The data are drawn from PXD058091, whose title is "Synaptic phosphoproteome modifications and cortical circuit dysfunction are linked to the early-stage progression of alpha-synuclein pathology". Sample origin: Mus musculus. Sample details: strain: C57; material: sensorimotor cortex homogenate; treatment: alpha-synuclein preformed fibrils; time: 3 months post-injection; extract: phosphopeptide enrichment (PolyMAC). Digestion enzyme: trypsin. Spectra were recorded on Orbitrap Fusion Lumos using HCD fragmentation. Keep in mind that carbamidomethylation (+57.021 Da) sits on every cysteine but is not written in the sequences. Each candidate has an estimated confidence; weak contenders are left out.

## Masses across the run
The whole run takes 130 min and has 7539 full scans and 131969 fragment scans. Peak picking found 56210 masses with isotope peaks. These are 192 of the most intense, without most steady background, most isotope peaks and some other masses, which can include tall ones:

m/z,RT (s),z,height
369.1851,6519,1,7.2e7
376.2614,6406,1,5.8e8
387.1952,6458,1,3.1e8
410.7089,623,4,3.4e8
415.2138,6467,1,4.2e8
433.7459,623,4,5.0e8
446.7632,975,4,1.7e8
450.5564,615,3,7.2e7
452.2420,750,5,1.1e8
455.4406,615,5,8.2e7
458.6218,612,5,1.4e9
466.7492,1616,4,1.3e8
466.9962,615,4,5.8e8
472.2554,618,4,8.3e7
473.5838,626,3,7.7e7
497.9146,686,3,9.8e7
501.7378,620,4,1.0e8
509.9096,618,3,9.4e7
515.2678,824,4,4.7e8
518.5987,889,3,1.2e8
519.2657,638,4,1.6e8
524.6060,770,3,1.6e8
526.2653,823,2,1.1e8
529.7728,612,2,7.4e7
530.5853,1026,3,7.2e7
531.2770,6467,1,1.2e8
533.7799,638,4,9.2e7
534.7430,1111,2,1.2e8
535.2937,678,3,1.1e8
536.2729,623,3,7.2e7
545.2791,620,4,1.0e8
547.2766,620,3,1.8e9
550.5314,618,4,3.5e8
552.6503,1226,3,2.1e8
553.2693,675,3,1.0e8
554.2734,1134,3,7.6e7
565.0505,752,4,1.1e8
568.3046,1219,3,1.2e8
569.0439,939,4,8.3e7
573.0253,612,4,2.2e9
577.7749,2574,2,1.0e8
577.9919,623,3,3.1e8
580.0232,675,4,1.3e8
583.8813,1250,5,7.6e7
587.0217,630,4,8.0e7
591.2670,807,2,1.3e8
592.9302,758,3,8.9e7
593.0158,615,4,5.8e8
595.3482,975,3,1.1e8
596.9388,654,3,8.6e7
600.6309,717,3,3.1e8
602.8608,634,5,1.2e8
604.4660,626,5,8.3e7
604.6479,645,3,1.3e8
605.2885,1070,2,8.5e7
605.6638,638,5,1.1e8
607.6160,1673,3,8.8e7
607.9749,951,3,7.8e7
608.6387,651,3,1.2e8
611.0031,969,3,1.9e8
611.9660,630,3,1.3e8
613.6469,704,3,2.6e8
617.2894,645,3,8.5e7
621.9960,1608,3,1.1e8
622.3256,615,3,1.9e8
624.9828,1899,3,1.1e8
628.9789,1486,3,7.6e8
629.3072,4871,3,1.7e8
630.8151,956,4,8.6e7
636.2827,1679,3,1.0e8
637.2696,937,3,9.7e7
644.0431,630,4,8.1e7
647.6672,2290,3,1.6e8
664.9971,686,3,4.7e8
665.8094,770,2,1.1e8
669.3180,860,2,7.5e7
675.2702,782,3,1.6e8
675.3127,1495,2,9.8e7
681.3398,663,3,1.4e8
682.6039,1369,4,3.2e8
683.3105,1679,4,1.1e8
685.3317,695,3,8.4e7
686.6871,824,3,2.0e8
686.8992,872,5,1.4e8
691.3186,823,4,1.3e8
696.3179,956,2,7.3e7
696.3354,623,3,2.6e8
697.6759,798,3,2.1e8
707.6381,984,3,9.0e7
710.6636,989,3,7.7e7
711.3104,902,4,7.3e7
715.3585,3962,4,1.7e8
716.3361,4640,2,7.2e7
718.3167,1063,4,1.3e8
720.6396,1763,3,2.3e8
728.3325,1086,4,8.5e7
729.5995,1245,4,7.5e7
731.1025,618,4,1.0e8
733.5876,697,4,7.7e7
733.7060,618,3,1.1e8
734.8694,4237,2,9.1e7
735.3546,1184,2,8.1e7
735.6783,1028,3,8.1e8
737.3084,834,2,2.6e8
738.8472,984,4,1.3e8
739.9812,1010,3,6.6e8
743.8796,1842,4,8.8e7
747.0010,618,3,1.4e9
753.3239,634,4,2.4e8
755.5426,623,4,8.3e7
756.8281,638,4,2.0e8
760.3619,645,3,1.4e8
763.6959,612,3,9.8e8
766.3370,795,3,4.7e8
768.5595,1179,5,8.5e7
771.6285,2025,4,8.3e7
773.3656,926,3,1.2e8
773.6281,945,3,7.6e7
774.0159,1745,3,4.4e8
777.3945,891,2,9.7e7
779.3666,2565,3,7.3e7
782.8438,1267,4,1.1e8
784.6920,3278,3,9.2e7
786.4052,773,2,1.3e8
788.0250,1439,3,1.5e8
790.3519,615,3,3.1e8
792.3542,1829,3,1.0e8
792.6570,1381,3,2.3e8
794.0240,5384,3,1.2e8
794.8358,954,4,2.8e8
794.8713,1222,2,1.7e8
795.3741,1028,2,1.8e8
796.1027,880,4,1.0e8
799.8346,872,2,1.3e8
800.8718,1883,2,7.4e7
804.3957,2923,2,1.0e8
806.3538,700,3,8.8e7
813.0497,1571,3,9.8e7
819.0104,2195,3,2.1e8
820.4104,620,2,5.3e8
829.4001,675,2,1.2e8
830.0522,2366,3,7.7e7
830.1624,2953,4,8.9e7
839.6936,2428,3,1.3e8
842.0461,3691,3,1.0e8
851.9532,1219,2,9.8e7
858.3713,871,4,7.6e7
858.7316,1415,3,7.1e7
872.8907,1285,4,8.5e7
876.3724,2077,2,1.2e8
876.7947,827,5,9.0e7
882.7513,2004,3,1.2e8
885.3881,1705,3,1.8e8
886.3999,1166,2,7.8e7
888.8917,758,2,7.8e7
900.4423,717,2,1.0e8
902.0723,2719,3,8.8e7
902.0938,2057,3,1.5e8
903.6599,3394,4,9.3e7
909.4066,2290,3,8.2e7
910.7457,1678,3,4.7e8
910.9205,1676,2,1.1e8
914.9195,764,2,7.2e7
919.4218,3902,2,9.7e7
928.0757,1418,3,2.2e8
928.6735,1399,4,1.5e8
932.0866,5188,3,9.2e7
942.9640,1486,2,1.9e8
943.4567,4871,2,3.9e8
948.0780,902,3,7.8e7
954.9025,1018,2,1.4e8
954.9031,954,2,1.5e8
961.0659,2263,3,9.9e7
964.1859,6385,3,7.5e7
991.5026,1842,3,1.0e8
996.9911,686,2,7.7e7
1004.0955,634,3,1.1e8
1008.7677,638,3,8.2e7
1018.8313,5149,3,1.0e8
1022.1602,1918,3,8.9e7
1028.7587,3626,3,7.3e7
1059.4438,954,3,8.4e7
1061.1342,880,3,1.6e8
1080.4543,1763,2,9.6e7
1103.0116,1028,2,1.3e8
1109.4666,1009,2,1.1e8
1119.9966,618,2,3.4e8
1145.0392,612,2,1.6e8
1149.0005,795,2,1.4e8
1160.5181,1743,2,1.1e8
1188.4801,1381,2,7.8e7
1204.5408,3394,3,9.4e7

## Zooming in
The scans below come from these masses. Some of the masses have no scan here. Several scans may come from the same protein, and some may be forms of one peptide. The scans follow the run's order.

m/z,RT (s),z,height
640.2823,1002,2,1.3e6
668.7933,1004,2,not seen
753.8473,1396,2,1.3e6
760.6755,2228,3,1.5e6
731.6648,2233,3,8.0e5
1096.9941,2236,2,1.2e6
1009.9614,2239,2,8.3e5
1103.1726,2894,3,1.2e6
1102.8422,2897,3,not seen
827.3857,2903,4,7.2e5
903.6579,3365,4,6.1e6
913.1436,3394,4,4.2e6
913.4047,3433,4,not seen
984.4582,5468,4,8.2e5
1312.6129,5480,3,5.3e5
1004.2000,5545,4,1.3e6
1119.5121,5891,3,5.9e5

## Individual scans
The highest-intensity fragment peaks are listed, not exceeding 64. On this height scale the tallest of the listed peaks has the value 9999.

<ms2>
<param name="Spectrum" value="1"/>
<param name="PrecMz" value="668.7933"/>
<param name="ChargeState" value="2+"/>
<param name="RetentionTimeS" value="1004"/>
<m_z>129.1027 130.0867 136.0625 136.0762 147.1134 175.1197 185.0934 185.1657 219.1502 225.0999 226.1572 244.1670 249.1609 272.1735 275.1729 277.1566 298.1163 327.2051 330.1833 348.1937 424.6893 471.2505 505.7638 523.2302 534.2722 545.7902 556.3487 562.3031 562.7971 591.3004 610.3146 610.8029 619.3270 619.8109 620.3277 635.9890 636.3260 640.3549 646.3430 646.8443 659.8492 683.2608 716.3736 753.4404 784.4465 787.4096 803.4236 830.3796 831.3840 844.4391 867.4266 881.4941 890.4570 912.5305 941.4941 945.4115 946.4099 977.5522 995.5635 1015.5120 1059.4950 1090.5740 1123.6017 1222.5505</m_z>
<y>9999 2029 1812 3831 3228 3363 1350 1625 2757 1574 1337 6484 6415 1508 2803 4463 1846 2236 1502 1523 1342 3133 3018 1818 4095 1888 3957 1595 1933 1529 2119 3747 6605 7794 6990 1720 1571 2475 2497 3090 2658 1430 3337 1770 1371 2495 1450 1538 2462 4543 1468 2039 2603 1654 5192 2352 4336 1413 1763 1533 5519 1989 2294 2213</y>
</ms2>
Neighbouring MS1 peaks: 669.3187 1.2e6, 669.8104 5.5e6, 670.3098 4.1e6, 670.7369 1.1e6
Sequence: GGGGS[Phospho]PGACPALGAK - 99%
Assignments: y1-H2O (129.1027) | y1-NH3 (130.0867) | y1 (147.1134) | y3 (275.1729) | b5-H3PO4 (298.1163) | y10 2+ (471.2505) | y11-H3PO4 2+ (505.7638) | b8-H3PO4 (523.2302) | y12-H3PO4 2+ (534.2722) | y6 (556.3487) | precursor-H3PO4 2+ (619.8109) | b9-H3PO4 (683.2608) | y7 (716.3736) | y9 (844.4391) | y10 (941.4941)

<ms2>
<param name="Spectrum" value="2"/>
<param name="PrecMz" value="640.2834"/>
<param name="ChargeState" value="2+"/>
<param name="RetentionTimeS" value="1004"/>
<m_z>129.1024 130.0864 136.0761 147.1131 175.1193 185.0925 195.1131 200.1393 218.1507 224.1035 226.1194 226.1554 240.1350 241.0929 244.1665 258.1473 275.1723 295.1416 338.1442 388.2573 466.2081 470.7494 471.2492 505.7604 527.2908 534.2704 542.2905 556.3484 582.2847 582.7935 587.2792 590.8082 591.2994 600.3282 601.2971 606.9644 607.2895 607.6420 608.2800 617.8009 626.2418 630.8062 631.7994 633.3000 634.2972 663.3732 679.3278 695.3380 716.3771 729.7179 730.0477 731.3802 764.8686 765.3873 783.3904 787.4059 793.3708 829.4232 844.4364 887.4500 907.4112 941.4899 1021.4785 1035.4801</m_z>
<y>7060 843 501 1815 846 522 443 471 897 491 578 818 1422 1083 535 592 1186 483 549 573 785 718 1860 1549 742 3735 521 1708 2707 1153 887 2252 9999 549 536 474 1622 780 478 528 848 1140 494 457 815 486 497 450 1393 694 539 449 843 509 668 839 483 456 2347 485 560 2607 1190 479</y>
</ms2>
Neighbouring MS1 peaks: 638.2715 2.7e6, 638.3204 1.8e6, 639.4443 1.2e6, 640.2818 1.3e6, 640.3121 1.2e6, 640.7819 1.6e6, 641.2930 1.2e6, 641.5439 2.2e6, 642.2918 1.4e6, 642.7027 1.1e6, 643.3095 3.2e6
Relative to scan 1, this peptide measures about 57.02 Da lighter. The peaks in common include scan 1's y1, y3, y6, y7, y9, y10 and y10 2+.
Sequence: GGGS[Phospho]PGACPALGAK - 99%
Assignments: y1-H2O (129.1024) | y1-NH3 (130.0864) | y1 (147.1131) | y2-H2O (200.1393) | y2 (218.1507) | internal PGA (226.1194) | b4-H3PO4 (241.0929) | y3-NH3 (258.1473) | y3 (275.1723) | b5-H3PO4 (338.1442) | y4 (388.2573) | b7-H3PO4 (466.2081) | y10 2+ (471.2492) | y11-H3PO4 2+ (505.7604) | y12-H3PO4 2+ (534.2704) | y6 (556.3484) | b8-H3PO4 (626.2418) | y7 (716.3771) | y9 (844.4364) | b11-H3PO4 (907.4112) | y10 (941.4899) | b13-H3PO4 (1035.4801)

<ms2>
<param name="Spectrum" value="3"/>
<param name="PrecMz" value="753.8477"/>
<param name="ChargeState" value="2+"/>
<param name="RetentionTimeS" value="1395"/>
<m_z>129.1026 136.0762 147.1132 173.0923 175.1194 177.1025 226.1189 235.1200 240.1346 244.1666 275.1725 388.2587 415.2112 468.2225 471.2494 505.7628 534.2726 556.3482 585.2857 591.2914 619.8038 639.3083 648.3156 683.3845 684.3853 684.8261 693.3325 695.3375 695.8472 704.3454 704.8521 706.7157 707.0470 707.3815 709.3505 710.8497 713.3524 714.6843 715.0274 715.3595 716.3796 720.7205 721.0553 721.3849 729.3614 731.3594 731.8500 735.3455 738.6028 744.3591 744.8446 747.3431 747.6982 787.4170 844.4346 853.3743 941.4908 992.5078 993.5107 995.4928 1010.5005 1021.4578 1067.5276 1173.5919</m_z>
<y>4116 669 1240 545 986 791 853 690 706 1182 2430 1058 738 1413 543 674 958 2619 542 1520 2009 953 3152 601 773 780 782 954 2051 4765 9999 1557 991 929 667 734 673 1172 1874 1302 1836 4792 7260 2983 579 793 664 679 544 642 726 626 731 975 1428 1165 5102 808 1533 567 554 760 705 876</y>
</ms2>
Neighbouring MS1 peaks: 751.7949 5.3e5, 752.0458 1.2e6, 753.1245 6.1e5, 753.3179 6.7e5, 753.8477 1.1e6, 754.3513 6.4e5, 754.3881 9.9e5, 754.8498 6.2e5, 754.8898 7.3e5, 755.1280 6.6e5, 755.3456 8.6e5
Against scan 1, this peptide measures about 170.11 Da heavier. The peaks in common include scan 1's y1, y3, y6, y7, y9, y10 and y10 2+.
Sequence: LGGGGGS[Phospho]PGACPALGAK - 99%
Assignments: y1-H2O (129.1026) | y1 (147.1132) | internal PGA (226.1189) | y3 (275.1725) | y4 (388.2587) | b7-H3PO4 (468.2225) | y10 2+ (471.2494) | y11-H3PO4 2+ (505.7628) | y12-H3PO4 2+ (534.2726) | y6 (556.3482) | y14-H3PO4 2+ (591.2914) | y15-H3PO4 2+ (619.8038) | y16-H3PO4 2+ (648.3156) | b10-H3PO4 (693.3325) | precursor-H3PO4 2+ (704.8521) | y7 (716.3796) | precursor-H2O 2+ (744.8446) | y8 (787.4170) | y9 (844.4346) | b11-H3PO4 (853.3743) | y10 (941.4908) | b13-H3PO4 (1021.4578) | y12-H3PO4 (1067.5276)

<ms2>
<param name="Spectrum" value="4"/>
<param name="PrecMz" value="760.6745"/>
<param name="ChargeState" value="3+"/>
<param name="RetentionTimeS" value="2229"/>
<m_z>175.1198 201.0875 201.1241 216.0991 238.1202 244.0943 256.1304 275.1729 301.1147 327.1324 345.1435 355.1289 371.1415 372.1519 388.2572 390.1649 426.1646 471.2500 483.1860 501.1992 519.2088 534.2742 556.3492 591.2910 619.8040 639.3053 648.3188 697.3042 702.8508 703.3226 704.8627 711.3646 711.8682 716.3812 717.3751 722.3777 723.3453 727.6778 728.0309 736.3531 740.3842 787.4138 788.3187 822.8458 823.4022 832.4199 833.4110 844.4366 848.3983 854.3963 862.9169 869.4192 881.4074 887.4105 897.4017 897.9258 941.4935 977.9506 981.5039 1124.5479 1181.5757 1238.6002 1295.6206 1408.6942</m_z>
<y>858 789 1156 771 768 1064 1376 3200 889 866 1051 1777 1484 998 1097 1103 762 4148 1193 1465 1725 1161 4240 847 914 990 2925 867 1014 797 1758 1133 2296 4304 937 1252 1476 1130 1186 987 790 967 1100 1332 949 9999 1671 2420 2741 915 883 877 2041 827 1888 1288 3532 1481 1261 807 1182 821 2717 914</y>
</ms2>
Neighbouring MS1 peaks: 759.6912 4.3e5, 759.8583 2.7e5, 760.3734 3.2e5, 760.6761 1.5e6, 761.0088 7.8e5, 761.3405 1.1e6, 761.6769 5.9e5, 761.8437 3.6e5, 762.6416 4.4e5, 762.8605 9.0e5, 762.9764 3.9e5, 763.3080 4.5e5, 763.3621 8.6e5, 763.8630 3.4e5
Against scan 3, this peptide measures about 773.32 Da heavier. Shared peaks include scan 3's y3, y4, y6, y7, y8, y9, y10 and y10 2+.
Sequence: SSSGAEPSALGGGGGS[Phospho]PGACPALGAK - 99%
Assignments: internal AE (201.0875) | y2-NH3 (201.1241) | internal SGA (216.0991) | internal PSA-H2O (238.1202) | b3-H2O (244.0943) | internal PSA (256.1304) | y3 (275.1729) | b4-H2O (301.1147) | internal SGAE (345.1435) | b5-H2O (372.1519) | y4 (388.2572) | b5 (390.1649) | y10 2+ (471.2500) | b6-H2O (501.1992) | b6 (519.2088) | y12-H3PO4 2+ (534.2742) | y6 (556.3492) | y14-H3PO4 2+ (591.2910) | y15-H3PO4 2+ (619.8040) | y16-H3PO4 2+ (648.3188) | y16 2+ (697.3042) | y17-H3PO4 2+ (704.8627) | y7 (716.3812) | y8 (787.4138) | y20-H3PO4 2+ (832.4199) | y9 (844.4366) | y20 2+ (881.4074) | b10 (887.4105) | y10 (941.4935) | y13-H3PO4 (1124.5479) | y14-H3PO4 (1181.5757) | y15-H3PO4 (1238.6002) | y16-H3PO4 (1295.6206)

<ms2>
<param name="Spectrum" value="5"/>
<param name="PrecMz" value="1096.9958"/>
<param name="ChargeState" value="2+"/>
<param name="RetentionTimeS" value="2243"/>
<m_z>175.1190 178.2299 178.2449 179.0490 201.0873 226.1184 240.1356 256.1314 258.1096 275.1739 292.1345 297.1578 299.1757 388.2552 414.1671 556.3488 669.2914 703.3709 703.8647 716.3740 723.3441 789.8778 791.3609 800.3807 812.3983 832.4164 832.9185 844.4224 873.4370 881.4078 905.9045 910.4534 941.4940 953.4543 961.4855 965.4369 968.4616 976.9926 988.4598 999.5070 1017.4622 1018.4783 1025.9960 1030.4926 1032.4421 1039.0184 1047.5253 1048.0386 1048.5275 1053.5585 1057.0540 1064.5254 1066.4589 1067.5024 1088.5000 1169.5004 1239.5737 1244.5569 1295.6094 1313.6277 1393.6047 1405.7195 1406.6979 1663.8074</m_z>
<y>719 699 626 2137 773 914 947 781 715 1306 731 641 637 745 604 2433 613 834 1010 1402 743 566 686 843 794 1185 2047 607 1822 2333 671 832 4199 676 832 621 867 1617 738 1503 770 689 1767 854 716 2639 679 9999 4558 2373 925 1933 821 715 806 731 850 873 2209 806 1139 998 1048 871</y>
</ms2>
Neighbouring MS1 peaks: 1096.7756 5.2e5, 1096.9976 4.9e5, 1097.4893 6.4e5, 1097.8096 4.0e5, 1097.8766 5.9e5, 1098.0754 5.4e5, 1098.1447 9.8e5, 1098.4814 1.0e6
Relative to scan 4, this peptide measures about 87.02 Da lighter. Recurring here: scan 4's y3, y4, y6, y7, y9, y10 and y20 2+. Moved by the same mass: that scan's b10 to 800.3807 (b9 here).
Sequence: SSGAEPSALGGGGGS[Phospho]PGACPALGAK - 90%
Assignments: internal PGA (226.1184) | internal PSA (256.1314) | internal GAE (258.1096) | y3 (275.1739) | internal ALGG (299.1757) | y4 (388.2552) | b5-H2O (414.1671) | y6 (556.3488) | b8-H2O (669.2914) | y7 (716.3740) | b9 (800.3807) | y20-H3PO4 2+ (832.4164) | y20-H3PO4 2+ M+1 (832.9185) | y9 (844.4224) | y20 2+ (881.4078) | y10 (941.4940) | b12-H2O (953.4543) | y16-H3PO4 (1295.6094) | y16 (1393.6047) | y20-H3PO4 (1663.8074)

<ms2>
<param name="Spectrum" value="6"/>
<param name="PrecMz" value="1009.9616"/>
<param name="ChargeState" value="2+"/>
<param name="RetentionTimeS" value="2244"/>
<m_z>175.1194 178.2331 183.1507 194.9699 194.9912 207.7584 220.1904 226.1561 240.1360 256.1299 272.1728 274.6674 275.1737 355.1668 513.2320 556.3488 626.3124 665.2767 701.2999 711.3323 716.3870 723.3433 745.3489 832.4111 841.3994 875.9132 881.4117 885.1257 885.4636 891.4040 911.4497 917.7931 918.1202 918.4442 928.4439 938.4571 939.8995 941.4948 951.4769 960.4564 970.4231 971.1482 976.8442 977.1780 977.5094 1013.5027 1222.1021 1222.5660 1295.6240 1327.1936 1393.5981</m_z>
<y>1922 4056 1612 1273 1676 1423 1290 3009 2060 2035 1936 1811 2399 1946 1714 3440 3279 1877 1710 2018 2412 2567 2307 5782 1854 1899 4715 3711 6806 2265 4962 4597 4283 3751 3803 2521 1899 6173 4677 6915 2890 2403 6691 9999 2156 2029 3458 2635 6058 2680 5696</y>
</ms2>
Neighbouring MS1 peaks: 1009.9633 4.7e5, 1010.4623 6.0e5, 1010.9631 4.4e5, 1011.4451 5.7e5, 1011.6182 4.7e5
Against scan 5, this peptide measures about 174.07 Da lighter. Shared peaks include scan 5's y3, y6, y7, y10, y16 and y20 2+. Moved by the same mass: scan 5's b9 to 626.3124 (b7 here).
Sequence: GAEPSALGGGGGS[Phospho]PGACPALGAK - 90%
Assignments: internal PSA (256.1299) | y3 (275.1737) | b4 (355.1668) | b6 (513.2320) | y6 (556.3488) | b7 (626.3124) | y7 (716.3870) | y17-NH3 2+ (745.3489) | y20-H3PO4 2+ (832.4111) | y20 2+ (881.4117) | y10 (941.4948) | y16-H3PO4 (1295.6240) | y16 (1393.5981)

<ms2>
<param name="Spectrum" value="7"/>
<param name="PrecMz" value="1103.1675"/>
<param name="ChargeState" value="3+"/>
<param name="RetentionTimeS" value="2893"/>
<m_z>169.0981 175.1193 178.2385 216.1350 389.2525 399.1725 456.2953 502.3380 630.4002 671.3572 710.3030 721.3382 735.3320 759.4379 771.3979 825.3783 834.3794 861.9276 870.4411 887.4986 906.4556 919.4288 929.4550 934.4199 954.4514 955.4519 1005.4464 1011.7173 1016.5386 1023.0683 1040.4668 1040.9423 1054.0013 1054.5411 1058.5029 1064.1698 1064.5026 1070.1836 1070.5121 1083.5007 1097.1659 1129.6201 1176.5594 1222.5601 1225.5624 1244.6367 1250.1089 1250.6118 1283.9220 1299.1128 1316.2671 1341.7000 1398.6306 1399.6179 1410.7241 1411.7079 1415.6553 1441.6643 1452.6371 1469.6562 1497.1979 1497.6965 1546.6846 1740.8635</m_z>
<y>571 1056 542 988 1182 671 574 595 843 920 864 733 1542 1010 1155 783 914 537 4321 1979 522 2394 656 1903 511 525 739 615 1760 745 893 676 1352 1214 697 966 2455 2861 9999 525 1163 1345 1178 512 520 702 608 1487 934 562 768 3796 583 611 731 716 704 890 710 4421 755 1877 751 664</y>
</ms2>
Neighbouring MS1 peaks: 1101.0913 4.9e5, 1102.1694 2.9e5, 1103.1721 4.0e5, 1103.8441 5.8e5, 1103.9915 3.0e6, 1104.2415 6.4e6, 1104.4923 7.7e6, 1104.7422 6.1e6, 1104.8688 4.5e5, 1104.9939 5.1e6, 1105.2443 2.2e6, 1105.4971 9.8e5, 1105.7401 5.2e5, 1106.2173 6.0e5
Sequence: SKYSEDSRETTGGAPTMS[Phospho]PDLEQEQLTIR selected as M+1 - 95%
Assignments: internal AP (169.0981) | y1 (175.1193) | b2 (216.1350) | y3 (389.2525) | b7 2+ (399.1725) | y4 (502.3380) | y5 (630.4002) | y11 2+ (671.3572) | b6 (710.3030) | b14 2+ (735.3320) | y6 (759.4379) | y13-H3PO4 2+ (771.3979) | b16-H2O 2+ (825.3783) | b16 2+ (834.3794) | y15-H3PO4 2+ (870.4411) | y7 (887.4986) | y15 2+ (919.4288) | b18-H3PO4 2+ (934.4199) | y8 (1016.5386) | b20-H3PO4 2+ (1040.4668) | precursor-H3PO4 3+ (1070.1836) | precursor-H3PO4 3+ M+1 (1070.5121) | precursor-NH3 3+ (1097.1659) | y9 (1129.6201) | b23-H3PO4 2+ (1225.5624) | y10 (1244.6367) | y23-H3PO4 2+ (1250.1089) | y23-H3PO4 2+ M+1 (1250.6118) | y23 2+ (1299.1128) | y11 (1341.7000) | b13 (1398.6306) | y12-H3PO4 (1410.7241) | y26-H3PO4 2+ (1415.6553) | a14 (1441.6643) | b14-NH3 (1452.6371) | b14 (1469.6562) | y27-H3PO4 2+ (1497.1979) | y27-H3PO4 2+ M+1 (1497.6965)

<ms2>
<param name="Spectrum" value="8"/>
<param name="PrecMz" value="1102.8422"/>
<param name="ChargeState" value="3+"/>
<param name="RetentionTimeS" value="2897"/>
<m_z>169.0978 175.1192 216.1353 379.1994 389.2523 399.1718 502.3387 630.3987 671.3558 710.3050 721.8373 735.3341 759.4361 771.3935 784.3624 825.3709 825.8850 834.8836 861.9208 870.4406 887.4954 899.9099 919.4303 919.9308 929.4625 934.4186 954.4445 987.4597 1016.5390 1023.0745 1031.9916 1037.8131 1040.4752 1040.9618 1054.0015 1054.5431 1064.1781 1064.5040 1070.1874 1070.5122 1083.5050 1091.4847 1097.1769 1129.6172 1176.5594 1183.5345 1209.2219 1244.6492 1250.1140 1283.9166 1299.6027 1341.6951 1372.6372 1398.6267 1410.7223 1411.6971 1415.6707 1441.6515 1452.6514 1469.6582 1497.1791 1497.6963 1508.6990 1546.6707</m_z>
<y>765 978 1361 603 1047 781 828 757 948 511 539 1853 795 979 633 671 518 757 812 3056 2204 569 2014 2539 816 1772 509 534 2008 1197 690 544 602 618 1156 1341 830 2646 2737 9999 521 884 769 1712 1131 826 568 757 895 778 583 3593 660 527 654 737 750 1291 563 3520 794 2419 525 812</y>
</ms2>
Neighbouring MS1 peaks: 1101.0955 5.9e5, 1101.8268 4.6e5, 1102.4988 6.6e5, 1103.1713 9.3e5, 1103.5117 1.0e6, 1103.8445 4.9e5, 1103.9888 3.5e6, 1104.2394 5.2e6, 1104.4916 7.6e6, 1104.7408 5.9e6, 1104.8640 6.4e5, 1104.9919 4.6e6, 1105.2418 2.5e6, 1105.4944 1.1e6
Sequence: SKYSEDSRETTGGAPTMS[Phospho]PDLEQEQLTIR - 98%
Assignments: internal AP (169.0978) | y1 (175.1192) | b2 (216.1353) | b3 (379.1994) | y3 (389.2523) | b7 2+ (399.1718) | y4 (502.3387) | y5 (630.3987) | y11 2+ (671.3558) | b6 (710.3050) | b14 2+ (735.3341) | y6 (759.4361) | y13-H3PO4 2+ (771.3935) | b16-H2O 2+ (825.3709) | y15-H3PO4 2+ (870.4406) | y7 (887.4954) | b17 2+ (899.9099) | y15 2+ (919.4303) | y15 2+ M+1 (919.9308) | b18-H3PO4 2+ (934.4186) | y8 (1016.5390) | precursor-H3PO4 3+ (1070.1874) | precursor-NH3 3+ (1097.1769) | y9 (1129.6172) | b10 (1183.5345) | y10 (1244.6492) | y23-H3PO4 2+ (1250.1140) | y11 (1341.6951) | b13 (1398.6267) | y12-H3PO4 (1410.7223) | y26-H3PO4 2+ (1415.6707) | b14-NH3 (1452.6514) | b14 (1469.6582) | y27-H3PO4 2+ (1497.1791) | y12 (1508.6990)

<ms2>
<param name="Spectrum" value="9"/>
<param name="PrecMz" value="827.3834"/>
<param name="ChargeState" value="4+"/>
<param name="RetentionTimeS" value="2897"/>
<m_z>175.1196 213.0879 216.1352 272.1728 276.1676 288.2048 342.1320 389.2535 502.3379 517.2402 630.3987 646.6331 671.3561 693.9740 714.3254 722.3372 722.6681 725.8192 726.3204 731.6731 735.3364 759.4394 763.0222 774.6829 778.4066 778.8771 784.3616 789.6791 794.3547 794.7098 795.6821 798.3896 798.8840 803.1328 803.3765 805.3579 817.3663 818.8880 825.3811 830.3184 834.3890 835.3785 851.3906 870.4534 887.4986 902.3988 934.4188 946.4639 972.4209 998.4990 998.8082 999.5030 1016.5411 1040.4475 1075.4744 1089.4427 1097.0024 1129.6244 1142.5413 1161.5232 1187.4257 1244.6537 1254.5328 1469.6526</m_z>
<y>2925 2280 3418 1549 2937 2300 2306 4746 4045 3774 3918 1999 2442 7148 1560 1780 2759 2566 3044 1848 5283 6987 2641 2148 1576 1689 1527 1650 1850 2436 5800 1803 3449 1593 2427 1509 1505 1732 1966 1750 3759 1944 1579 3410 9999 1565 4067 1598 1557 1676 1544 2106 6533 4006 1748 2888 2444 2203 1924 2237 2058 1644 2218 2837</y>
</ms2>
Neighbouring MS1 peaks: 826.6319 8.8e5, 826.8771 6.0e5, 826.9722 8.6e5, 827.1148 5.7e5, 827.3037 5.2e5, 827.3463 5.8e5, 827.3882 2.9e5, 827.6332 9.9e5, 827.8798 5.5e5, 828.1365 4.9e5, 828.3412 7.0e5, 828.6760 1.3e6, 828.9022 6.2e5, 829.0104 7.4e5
Same neutral mass as scan 8, in a different charge state and at about the same time. The peaks in common include scan 8's y4, y5, y6, y7, y8, y9, y10 and y11 2+.
Sequence: SKYSEDSRETTGGAPTMS[Phospho]PDLEQEQLTIR - 85%; SKYSEDSRETTGGAPT[Phospho]MSPDLEQEQLTIR - 10%
Assignments for the first candidate: y1 (175.1196) | internal PD (213.0879) | b2 (216.1352) | y2 (288.2048) | y3 (389.2535) | y4 (502.3379) | y5 (630.3987) | y11 2+ (671.3561) | b14-H2O 2+ (726.3204) | b14 2+ (735.3364) | y6 (759.4394) | b16-H2O 2+ (825.3811) | b16 2+ (834.3890) | y7 (887.4986) | b18-H3PO4 2+ (934.4188) | y8 (1016.5411) | b20-H3PO4 2+ (1040.4475) | b20 2+ (1089.4427) | b21-H3PO4 2+ (1097.0024) | y9 (1129.6244) | b22-H3PO4 2+ (1161.5232) | y10 (1244.6537) | b14 (1469.6526)

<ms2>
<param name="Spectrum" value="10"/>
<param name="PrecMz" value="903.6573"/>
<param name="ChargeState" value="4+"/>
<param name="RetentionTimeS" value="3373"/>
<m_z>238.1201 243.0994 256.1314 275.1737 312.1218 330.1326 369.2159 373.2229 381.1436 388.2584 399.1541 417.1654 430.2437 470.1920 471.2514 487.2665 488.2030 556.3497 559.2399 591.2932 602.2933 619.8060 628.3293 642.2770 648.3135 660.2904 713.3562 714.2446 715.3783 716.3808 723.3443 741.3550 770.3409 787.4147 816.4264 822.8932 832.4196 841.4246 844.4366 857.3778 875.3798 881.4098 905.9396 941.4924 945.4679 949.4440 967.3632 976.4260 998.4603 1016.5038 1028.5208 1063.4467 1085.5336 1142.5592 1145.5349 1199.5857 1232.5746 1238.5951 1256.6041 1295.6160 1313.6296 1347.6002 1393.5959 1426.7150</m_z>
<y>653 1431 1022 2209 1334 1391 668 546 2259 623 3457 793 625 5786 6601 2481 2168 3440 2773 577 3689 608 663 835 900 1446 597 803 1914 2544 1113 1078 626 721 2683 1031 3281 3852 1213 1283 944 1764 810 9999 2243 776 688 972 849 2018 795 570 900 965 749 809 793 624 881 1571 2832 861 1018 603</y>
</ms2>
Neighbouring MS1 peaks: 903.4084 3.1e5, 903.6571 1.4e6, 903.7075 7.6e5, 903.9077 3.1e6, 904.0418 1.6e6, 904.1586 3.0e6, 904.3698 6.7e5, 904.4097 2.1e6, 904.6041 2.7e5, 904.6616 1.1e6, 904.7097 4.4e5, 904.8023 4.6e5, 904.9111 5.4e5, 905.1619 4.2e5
Sequence: [Acetyl]-AESSAATQSPS[Phospho]VSSSSSGAEPSALGGGGGSPGACPALGAK - 15%; [Acetyl]-AESSAATQSPSVS[Phospho]SSSSGAEPSALGGGGGSPGACPALGAK - 15%; [Acetyl]-AESSAATQSPSVSS[Phospho]SSSGAEPSALGGGGGSPGACPALGAK - 15%; [Acetyl]-AESSAATQSPSVSSS[Phospho]SSGAEPSALGGGGGSPGACPALGAK - 10%
Assignments for the first candidate: internal PSA-H2O (238.1201) | b2 (243.0994) | internal PSA (256.1314) | y3 (275.1737) | b3-H2O (312.1218) | b3 (330.1326) | internal PSAL (369.2159) | y4 (388.2584) | b4-H2O (399.1541) | b4 (417.1654) | b5-H2O (470.1920) | y10 2+ (471.2514) | b5 (488.2030) | y6 (556.3497) | b6 (559.2399) | y14-H2O 2+ (591.2932) | y15-H2O 2+ (619.8060) | b7-H2O (642.2770) | y16-H2O 2+ (648.3135) | b7 (660.2904) | y7 (716.3808) | b8-H2O (770.3409) | y8 (787.4147) | y20-H2O 2+ (832.4196) | y20 2+ (841.4246) | y9 (844.4366) | b9-H2O (857.3778) | b9 (875.3798) | y21 2+ (905.9396) | y10 (941.4924) | y11 (1028.5208) | y12 (1085.5336) | y13 (1142.5592) | y14 (1199.5857) | y15-H2O (1238.5951) | y15 (1256.6041) | y16-H2O (1295.6160) | y16 (1313.6296) | y17 (1426.7150)

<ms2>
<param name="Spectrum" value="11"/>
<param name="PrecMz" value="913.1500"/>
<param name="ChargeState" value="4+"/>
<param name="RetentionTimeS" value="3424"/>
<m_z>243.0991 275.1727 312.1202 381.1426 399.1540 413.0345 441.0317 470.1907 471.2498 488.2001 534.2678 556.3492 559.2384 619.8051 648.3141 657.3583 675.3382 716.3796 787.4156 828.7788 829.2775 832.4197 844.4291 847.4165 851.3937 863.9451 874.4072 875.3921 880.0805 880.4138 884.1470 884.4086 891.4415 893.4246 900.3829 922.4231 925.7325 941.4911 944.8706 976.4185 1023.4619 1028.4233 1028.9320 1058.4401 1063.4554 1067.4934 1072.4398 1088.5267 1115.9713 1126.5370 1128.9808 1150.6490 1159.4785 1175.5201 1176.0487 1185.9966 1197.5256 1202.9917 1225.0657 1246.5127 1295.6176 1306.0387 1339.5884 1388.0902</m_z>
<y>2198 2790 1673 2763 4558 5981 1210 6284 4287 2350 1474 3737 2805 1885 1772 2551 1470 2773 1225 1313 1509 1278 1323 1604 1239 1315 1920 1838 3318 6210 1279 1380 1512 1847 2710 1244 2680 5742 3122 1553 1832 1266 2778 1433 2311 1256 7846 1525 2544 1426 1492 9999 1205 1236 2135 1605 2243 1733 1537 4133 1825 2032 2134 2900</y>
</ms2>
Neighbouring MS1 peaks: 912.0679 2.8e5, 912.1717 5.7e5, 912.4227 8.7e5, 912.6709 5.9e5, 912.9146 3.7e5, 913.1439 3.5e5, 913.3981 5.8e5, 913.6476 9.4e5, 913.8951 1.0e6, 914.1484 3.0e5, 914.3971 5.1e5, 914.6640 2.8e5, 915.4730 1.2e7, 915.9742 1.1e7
Compared with scan 4, this peptide measures about 1369.57 Da heavier. Recurring here: that scan's y3, y6, y7, y8, y10 and y10 2+.
Sequence: AESSAATQS[Phospho]PSVSSSSSGAEPSALGGGGGS[Phospho]PGACPALGAK - 55%; AESS[Phospho]AATQSPSVSSSSSGAEPSALGGGGGS[Phospho]PGACPALGAK - 10%; AES[Phospho]SAATQSPSVSSSSSGAEPSALGGGGGS[Phospho]PGACPALGAK - 5%; AESSAAT[Phospho]QSPSVSSSSSGAEPSALGGGGGS[Phospho]PGACPALGAK - 5%
Assignments for the first candidate: y3 (275.1727) | y10 2+ (471.2498) | y12-H3PO4 2+ (534.2678) | y6 (556.3492) | y15-H3PO4 2+ (619.8051) | y16-H3PO4 2+ (648.3141) | y7 (716.3796) | y8 (787.4156) | y20-H3PO4 2+ (832.4197) | y10 (941.4911) | y27-NH3 2+ (1175.5201) | y16-H3PO4 (1295.6176)

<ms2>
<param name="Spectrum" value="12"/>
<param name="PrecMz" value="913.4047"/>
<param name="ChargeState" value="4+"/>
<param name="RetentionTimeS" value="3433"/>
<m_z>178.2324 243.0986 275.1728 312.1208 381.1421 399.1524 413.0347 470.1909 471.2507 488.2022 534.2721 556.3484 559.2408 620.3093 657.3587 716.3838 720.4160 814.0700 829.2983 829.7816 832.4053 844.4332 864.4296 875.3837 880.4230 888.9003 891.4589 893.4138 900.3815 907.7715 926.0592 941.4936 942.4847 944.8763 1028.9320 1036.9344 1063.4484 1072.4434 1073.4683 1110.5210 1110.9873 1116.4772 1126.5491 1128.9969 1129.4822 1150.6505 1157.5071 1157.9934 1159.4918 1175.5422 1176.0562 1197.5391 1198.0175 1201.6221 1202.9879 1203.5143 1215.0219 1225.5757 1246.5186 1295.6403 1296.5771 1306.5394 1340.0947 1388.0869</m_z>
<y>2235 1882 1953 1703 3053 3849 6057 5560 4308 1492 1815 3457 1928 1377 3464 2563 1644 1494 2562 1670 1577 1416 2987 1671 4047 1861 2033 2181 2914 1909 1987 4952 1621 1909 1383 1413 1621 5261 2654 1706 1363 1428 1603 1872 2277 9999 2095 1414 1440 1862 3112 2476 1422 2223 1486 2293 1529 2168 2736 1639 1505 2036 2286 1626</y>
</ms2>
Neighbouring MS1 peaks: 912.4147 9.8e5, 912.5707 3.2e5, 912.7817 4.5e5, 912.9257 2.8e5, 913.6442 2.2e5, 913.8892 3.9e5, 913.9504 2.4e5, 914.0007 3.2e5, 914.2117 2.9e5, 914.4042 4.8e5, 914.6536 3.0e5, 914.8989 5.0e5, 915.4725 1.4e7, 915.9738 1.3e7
Sequence: AESSAATQS[Phospho]PSVSSSSSGAEPSALGGGGGS[Phospho]PGACPALGAK selected as M+1 - 30%; AESS[Phospho]AATQSPSVSSSSSGAEPSALGGGGGS[Phospho]PGACPALGAK selected as M+1 - 5%
Assignments for the first candidate: y3 (275.1728) | y10 2+ (471.2507) | y12-H3PO4 2+ (534.2721) | y6 (556.3484) | y7 (716.3838) | y9 (844.4332) | y10 (941.4936)

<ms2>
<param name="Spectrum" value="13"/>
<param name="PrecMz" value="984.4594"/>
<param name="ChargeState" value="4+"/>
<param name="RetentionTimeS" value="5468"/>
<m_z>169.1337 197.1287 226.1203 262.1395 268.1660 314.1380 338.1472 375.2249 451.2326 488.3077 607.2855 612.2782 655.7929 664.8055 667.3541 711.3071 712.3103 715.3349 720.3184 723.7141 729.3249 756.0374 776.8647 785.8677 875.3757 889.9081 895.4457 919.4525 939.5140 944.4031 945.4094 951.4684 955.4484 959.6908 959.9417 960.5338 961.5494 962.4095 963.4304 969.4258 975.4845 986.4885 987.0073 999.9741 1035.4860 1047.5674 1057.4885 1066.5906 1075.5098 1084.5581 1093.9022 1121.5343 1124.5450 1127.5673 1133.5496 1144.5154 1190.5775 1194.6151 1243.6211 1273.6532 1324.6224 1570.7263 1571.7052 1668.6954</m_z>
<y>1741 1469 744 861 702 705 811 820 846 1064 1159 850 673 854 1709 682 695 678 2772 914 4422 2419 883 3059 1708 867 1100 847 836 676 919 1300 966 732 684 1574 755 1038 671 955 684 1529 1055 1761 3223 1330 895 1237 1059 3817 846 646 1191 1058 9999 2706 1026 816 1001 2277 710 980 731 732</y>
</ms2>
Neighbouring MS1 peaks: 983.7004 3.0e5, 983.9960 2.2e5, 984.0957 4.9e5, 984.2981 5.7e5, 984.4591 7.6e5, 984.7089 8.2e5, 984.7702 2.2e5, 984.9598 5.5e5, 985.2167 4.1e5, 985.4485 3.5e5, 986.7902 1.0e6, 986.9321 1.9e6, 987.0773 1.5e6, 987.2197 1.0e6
Sequence: AEHICTYSLS[Phospho]PSELPVASVEKDS[Phospho]PESPFEVIIDK selected as M+1 - 75%; AEHICTYSLS[Phospho]PSELPVAS[Phospho]VEKDSPESPFEVIIDK selected as M+1 - 10%; AEHICTYSLSPS[Phospho]ELPVASVEKDS[Phospho]PESPFEVIIDK selected as M+1 - 5%
Assignments for the first candidate: internal PV-CO (169.1337) | internal PV (197.1287) | b4 2+ (226.1203) | y2 (262.1395) | internal PVA (268.1660) | internal PSE (314.1380) | b3 (338.1472) | y3 (375.2249) | b4 (451.2326) | y4 (488.3077) | b12-H3PO4 2+ (664.8055) | b6 (712.3103) | b13-H3PO4 2+ (729.3249) | y20 3+ (756.0374) | b14-H3PO4 2+ (785.8677) | b7 (875.3757) | b17-H3PO4 2+ (919.4525) | b8-H2O (944.4031) | b8-H2O M+1 (945.4094) | precursor-H3PO4 4+ (959.6908) | precursor-H3PO4 4+ M+1 (959.9417) | y8 (960.5338) | b8 (962.4095) | y18-H3PO4 2+ (986.4885) | y17 2+ (999.9741) | y18 2+ (1035.4860) | y9 (1047.5674) | b9-H2O (1057.4885) | y20-H3PO4 2+ (1084.5581) | y20-H2O 2+ (1124.5450) | y20 2+ (1133.5496) | b10-H3PO4 (1144.5154) | y11 (1273.6532) | b14-H3PO4 (1570.7263) | b14 (1668.6954)

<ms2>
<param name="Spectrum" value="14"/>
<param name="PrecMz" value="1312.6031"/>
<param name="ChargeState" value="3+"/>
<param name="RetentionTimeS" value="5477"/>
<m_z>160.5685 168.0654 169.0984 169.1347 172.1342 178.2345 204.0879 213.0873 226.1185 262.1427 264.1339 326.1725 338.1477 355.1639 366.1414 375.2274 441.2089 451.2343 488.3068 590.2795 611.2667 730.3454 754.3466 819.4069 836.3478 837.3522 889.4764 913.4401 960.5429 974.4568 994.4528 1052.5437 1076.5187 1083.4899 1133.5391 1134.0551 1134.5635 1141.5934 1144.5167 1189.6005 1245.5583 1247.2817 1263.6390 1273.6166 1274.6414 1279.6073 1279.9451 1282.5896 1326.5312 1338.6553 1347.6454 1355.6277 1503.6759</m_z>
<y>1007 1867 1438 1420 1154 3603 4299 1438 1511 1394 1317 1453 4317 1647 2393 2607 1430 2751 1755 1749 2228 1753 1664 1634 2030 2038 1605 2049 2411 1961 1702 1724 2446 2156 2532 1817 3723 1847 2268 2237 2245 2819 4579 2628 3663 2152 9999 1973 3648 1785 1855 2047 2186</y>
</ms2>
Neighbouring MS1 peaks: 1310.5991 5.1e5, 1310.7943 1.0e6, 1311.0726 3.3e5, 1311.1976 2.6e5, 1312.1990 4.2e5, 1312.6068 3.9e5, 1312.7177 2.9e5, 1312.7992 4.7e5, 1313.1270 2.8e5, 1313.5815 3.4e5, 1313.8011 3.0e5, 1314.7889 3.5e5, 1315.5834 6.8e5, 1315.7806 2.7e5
Sequence: AEHICTYSLS[Phospho]PSELPVASVEKDSPES[Phospho]PFEVIIDK selected as M+2 - 35%; AEHICTYS[Phospho]LSPSELPVASVEKDSPES[Phospho]PFEVIIDK selected as M+2 - 15%; AEHICTYSLS[Phospho]PSELPVASVEKDS[Phospho]PESPFEVIIDK selected as M+2 - 15%; AEHICTYS[Phospho]LSPSELPVASVEKDS[Phospho]PESPFEVIIDK selected as M+2 - 5%
Assignments for the first candidate: b3-H2O 2+ (160.5685) | b4 2+ (226.1185) | y2 (262.1427) | b3 (338.1477) | y3 (375.2274) | b4 (451.2343) | y4 (488.3068) | b5 (611.2667) | y8 (960.5429) | y19-NH3 2+ (1076.5187) | y20 2+ (1133.5391) | b10-H3PO4 (1144.5167) | b23-NH3 2+ (1282.5896)

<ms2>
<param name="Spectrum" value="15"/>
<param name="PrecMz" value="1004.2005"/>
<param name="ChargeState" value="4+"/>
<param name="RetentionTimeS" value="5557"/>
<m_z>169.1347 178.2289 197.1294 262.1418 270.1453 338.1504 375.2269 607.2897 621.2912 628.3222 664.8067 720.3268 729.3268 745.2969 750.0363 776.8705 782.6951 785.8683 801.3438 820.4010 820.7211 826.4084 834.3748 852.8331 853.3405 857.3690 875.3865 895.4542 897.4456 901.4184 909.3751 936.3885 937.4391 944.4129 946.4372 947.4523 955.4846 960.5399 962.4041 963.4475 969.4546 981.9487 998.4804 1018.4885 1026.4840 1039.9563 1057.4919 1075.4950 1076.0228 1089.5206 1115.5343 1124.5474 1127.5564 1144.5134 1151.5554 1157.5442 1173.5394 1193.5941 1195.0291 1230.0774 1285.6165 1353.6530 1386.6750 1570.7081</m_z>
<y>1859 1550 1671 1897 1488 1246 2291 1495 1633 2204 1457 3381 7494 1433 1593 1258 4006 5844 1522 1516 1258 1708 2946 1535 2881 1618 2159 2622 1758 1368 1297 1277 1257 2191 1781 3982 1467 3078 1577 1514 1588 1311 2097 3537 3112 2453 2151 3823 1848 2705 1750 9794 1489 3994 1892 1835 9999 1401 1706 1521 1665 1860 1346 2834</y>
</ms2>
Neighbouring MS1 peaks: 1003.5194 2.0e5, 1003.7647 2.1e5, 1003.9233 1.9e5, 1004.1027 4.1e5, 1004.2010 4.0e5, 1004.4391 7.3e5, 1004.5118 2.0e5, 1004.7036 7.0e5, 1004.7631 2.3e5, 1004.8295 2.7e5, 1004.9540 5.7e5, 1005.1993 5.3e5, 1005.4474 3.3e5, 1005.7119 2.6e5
Sequence: AEHICTYSLS[Phospho]PSELPVASVEKDS[Phospho]PES[Phospho]PFEVIIDK - 85%; AEHICTYSLSPS[Phospho]ELPVASVEKDS[Phospho]PES[Phospho]PFEVIIDK - 10%
Assignments for the first candidate: internal PV-CO (169.1347) | internal PV (197.1294) | y2 (262.1418) | b3 (338.1504) | y3 (375.2269) | b11-H3PO4 2+ (621.2912) | y11-H3PO4 2+ (628.3222) | b12-H3PO4 2+ (664.8067) | b13-H3PO4 2+ (729.3268) | y20 3+ (782.6951) | b14-H3PO4 2+ (785.8683) | y21 3+ (820.4010) | b15-H3PO4 2+ (834.3748) | b7-H2O (857.3690) | b7 (875.3865) | b8-H2O (944.4129) | y16-H3PO4 2+ (947.4523) | y8 (960.5399) | b8 (962.4041) | y18-H3PO4 2+ (1026.4840) | y17 2+ (1039.9563) | b9-H2O (1057.4919) | b9 (1075.4950) | y19-H3PO4 2+ (1076.0228) | y20-H3PO4 2+ (1124.5474) | y9 (1127.5564) | b10-H3PO4 (1144.5134) | y20 2+ (1173.5394) | y21 2+ (1230.0774) | y22-H2O 2+ (1285.6165) | y11 (1353.6530) | b14-H3PO4 (1570.7081)

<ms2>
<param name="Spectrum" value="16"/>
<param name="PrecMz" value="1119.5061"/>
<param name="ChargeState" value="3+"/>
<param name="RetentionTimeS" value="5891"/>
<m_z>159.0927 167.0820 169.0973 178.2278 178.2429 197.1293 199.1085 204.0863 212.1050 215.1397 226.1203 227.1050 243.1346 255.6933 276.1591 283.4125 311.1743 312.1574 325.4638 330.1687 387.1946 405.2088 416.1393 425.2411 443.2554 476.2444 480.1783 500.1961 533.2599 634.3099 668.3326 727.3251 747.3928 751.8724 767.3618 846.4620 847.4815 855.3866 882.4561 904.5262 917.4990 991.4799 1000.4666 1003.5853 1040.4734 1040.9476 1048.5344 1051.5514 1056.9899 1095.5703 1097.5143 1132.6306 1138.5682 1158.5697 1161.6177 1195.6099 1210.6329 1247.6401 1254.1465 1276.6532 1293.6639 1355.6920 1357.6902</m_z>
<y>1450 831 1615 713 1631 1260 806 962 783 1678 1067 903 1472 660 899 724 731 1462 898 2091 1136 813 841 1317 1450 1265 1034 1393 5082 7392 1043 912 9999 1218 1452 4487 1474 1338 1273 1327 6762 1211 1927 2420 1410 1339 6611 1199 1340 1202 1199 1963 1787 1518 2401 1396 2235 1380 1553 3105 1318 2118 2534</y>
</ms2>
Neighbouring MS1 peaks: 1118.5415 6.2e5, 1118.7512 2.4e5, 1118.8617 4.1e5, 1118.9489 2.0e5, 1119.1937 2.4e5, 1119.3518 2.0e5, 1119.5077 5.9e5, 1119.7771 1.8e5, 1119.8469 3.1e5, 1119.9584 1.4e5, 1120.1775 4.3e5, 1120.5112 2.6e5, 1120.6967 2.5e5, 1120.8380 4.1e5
Sequence: LESLLGKYVEDTDGS[Phospho]S[Phospho]PEDLMAVLTGAEEK - 75%; LESLLGKYVEDT[Phospho]DGSS[Phospho]PEDLMAVLTGAEEK - 20%; LESLLGKYVEDT[Phospho]DGS[Phospho]SPEDLMAVLTGAEEK - 5%
Assignments for the first candidate: internal PE-CO (199.1085) | a2 (215.1397) | internal PE (227.1050) | b2 (243.1346) | y2 (276.1591) | b3-H2O (312.1574) | b3 (330.1687) | y3-H2O (387.1946) | b4-H2O (425.2411) | b4 (443.2554) | y4 (476.2444) | y5 (533.2599) | y6 (634.3099) | y7 (747.3928) | y14 2+ (751.8724) | y8 (846.4620) | b8 (904.5262) | y9 (917.4990) | b9 (1003.5853) | b18 2+ (1040.9476) | y10 (1048.5344) | b10 (1132.6306) | y11 (1161.6177) | b11 (1247.6401) | y12 (1276.6532)

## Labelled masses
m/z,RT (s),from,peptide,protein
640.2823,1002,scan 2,GGGS[Phospho]PGACPALGAK,Rtn3
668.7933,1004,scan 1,GGGGS[Phospho]PGACPALGAK,Rtn3
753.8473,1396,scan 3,LGGGGGS[Phospho]PGACPALGAK,Rtn3
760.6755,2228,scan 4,SSSGAEPSALGGGGGS[Phospho]PGACPALGAK,Rtn3
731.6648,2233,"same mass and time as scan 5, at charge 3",SSGAEPSALGGGGGS[Phospho]PGACPALGAK,Rtn3
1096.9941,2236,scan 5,SSGAEPSALGGGGGS[Phospho]PGACPALGAK,Rtn3
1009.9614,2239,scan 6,GAEPSALGGGGGS[Phospho]PGACPALGAK,Rtn3
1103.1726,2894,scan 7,SKYSEDSRETTGGAPTMS[Phospho]PDLEQEQLTIR selected as M+1,Rtn3
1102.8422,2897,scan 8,SKYSEDSRETTGGAPTMS[Phospho]PDLEQEQLTIR,Rtn3
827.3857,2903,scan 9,SKYSEDSRETTGGAPTMS[Phospho]PDLEQEQLTIR (site uncertain),Rtn3
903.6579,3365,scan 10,[Acetyl]-AESSAATQSPS[Phospho]VSSSSSGAEPSALGGGGGSPGACPALGAK (only a guess),"Rtn3, if the peptide is right"
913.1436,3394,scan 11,AESSAATQS[Phospho]PSVSSSSSGAEPSALGGGGGS[Phospho]PGACPALGAK (uncertain),"Rtn3, if the peptide is right"
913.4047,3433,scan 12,AESSAATQS[Phospho]PSVSSSSSGAEPSALGGGGGS[Phospho]PGACPALGAK selected as M+1 (only a guess),"Rtn3, if the peptide is right"
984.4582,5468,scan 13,AEHICTYSLS[Phospho]PSELPVASVEKDS[Phospho]PESPFEVIIDK selected as M+1 (site uncertain),Rtn3
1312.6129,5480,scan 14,AEHICTYSLS[Phospho]PSELPVASVEKDSPES[Phospho]PFEVIIDK selected as M+2 (only a guess),"Rtn3, if the peptide is right"
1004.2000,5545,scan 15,AEHICTYSLS[Phospho]PSELPVASVEKDS[Phospho]PES[Phospho]PFEVIIDK (site uncertain),Rtn3
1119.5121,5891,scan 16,LESLLGKYVEDTDGS[Phospho]S[Phospho]PEDLMAVLTGAEEK (site uncertain),Rtn3

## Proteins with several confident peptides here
- Scans 1, 2, 3, 4, 5, 6, 7, 8, 9, 13, 15 and 16: 9 peptides of Reticulon-3 (Rtn3, Q9ES97). These scans cover residues 16-41, 208-241, 582-611 and 656-684 of its 964 residues. Scans 10, 11, 12 and 14 may belong here too.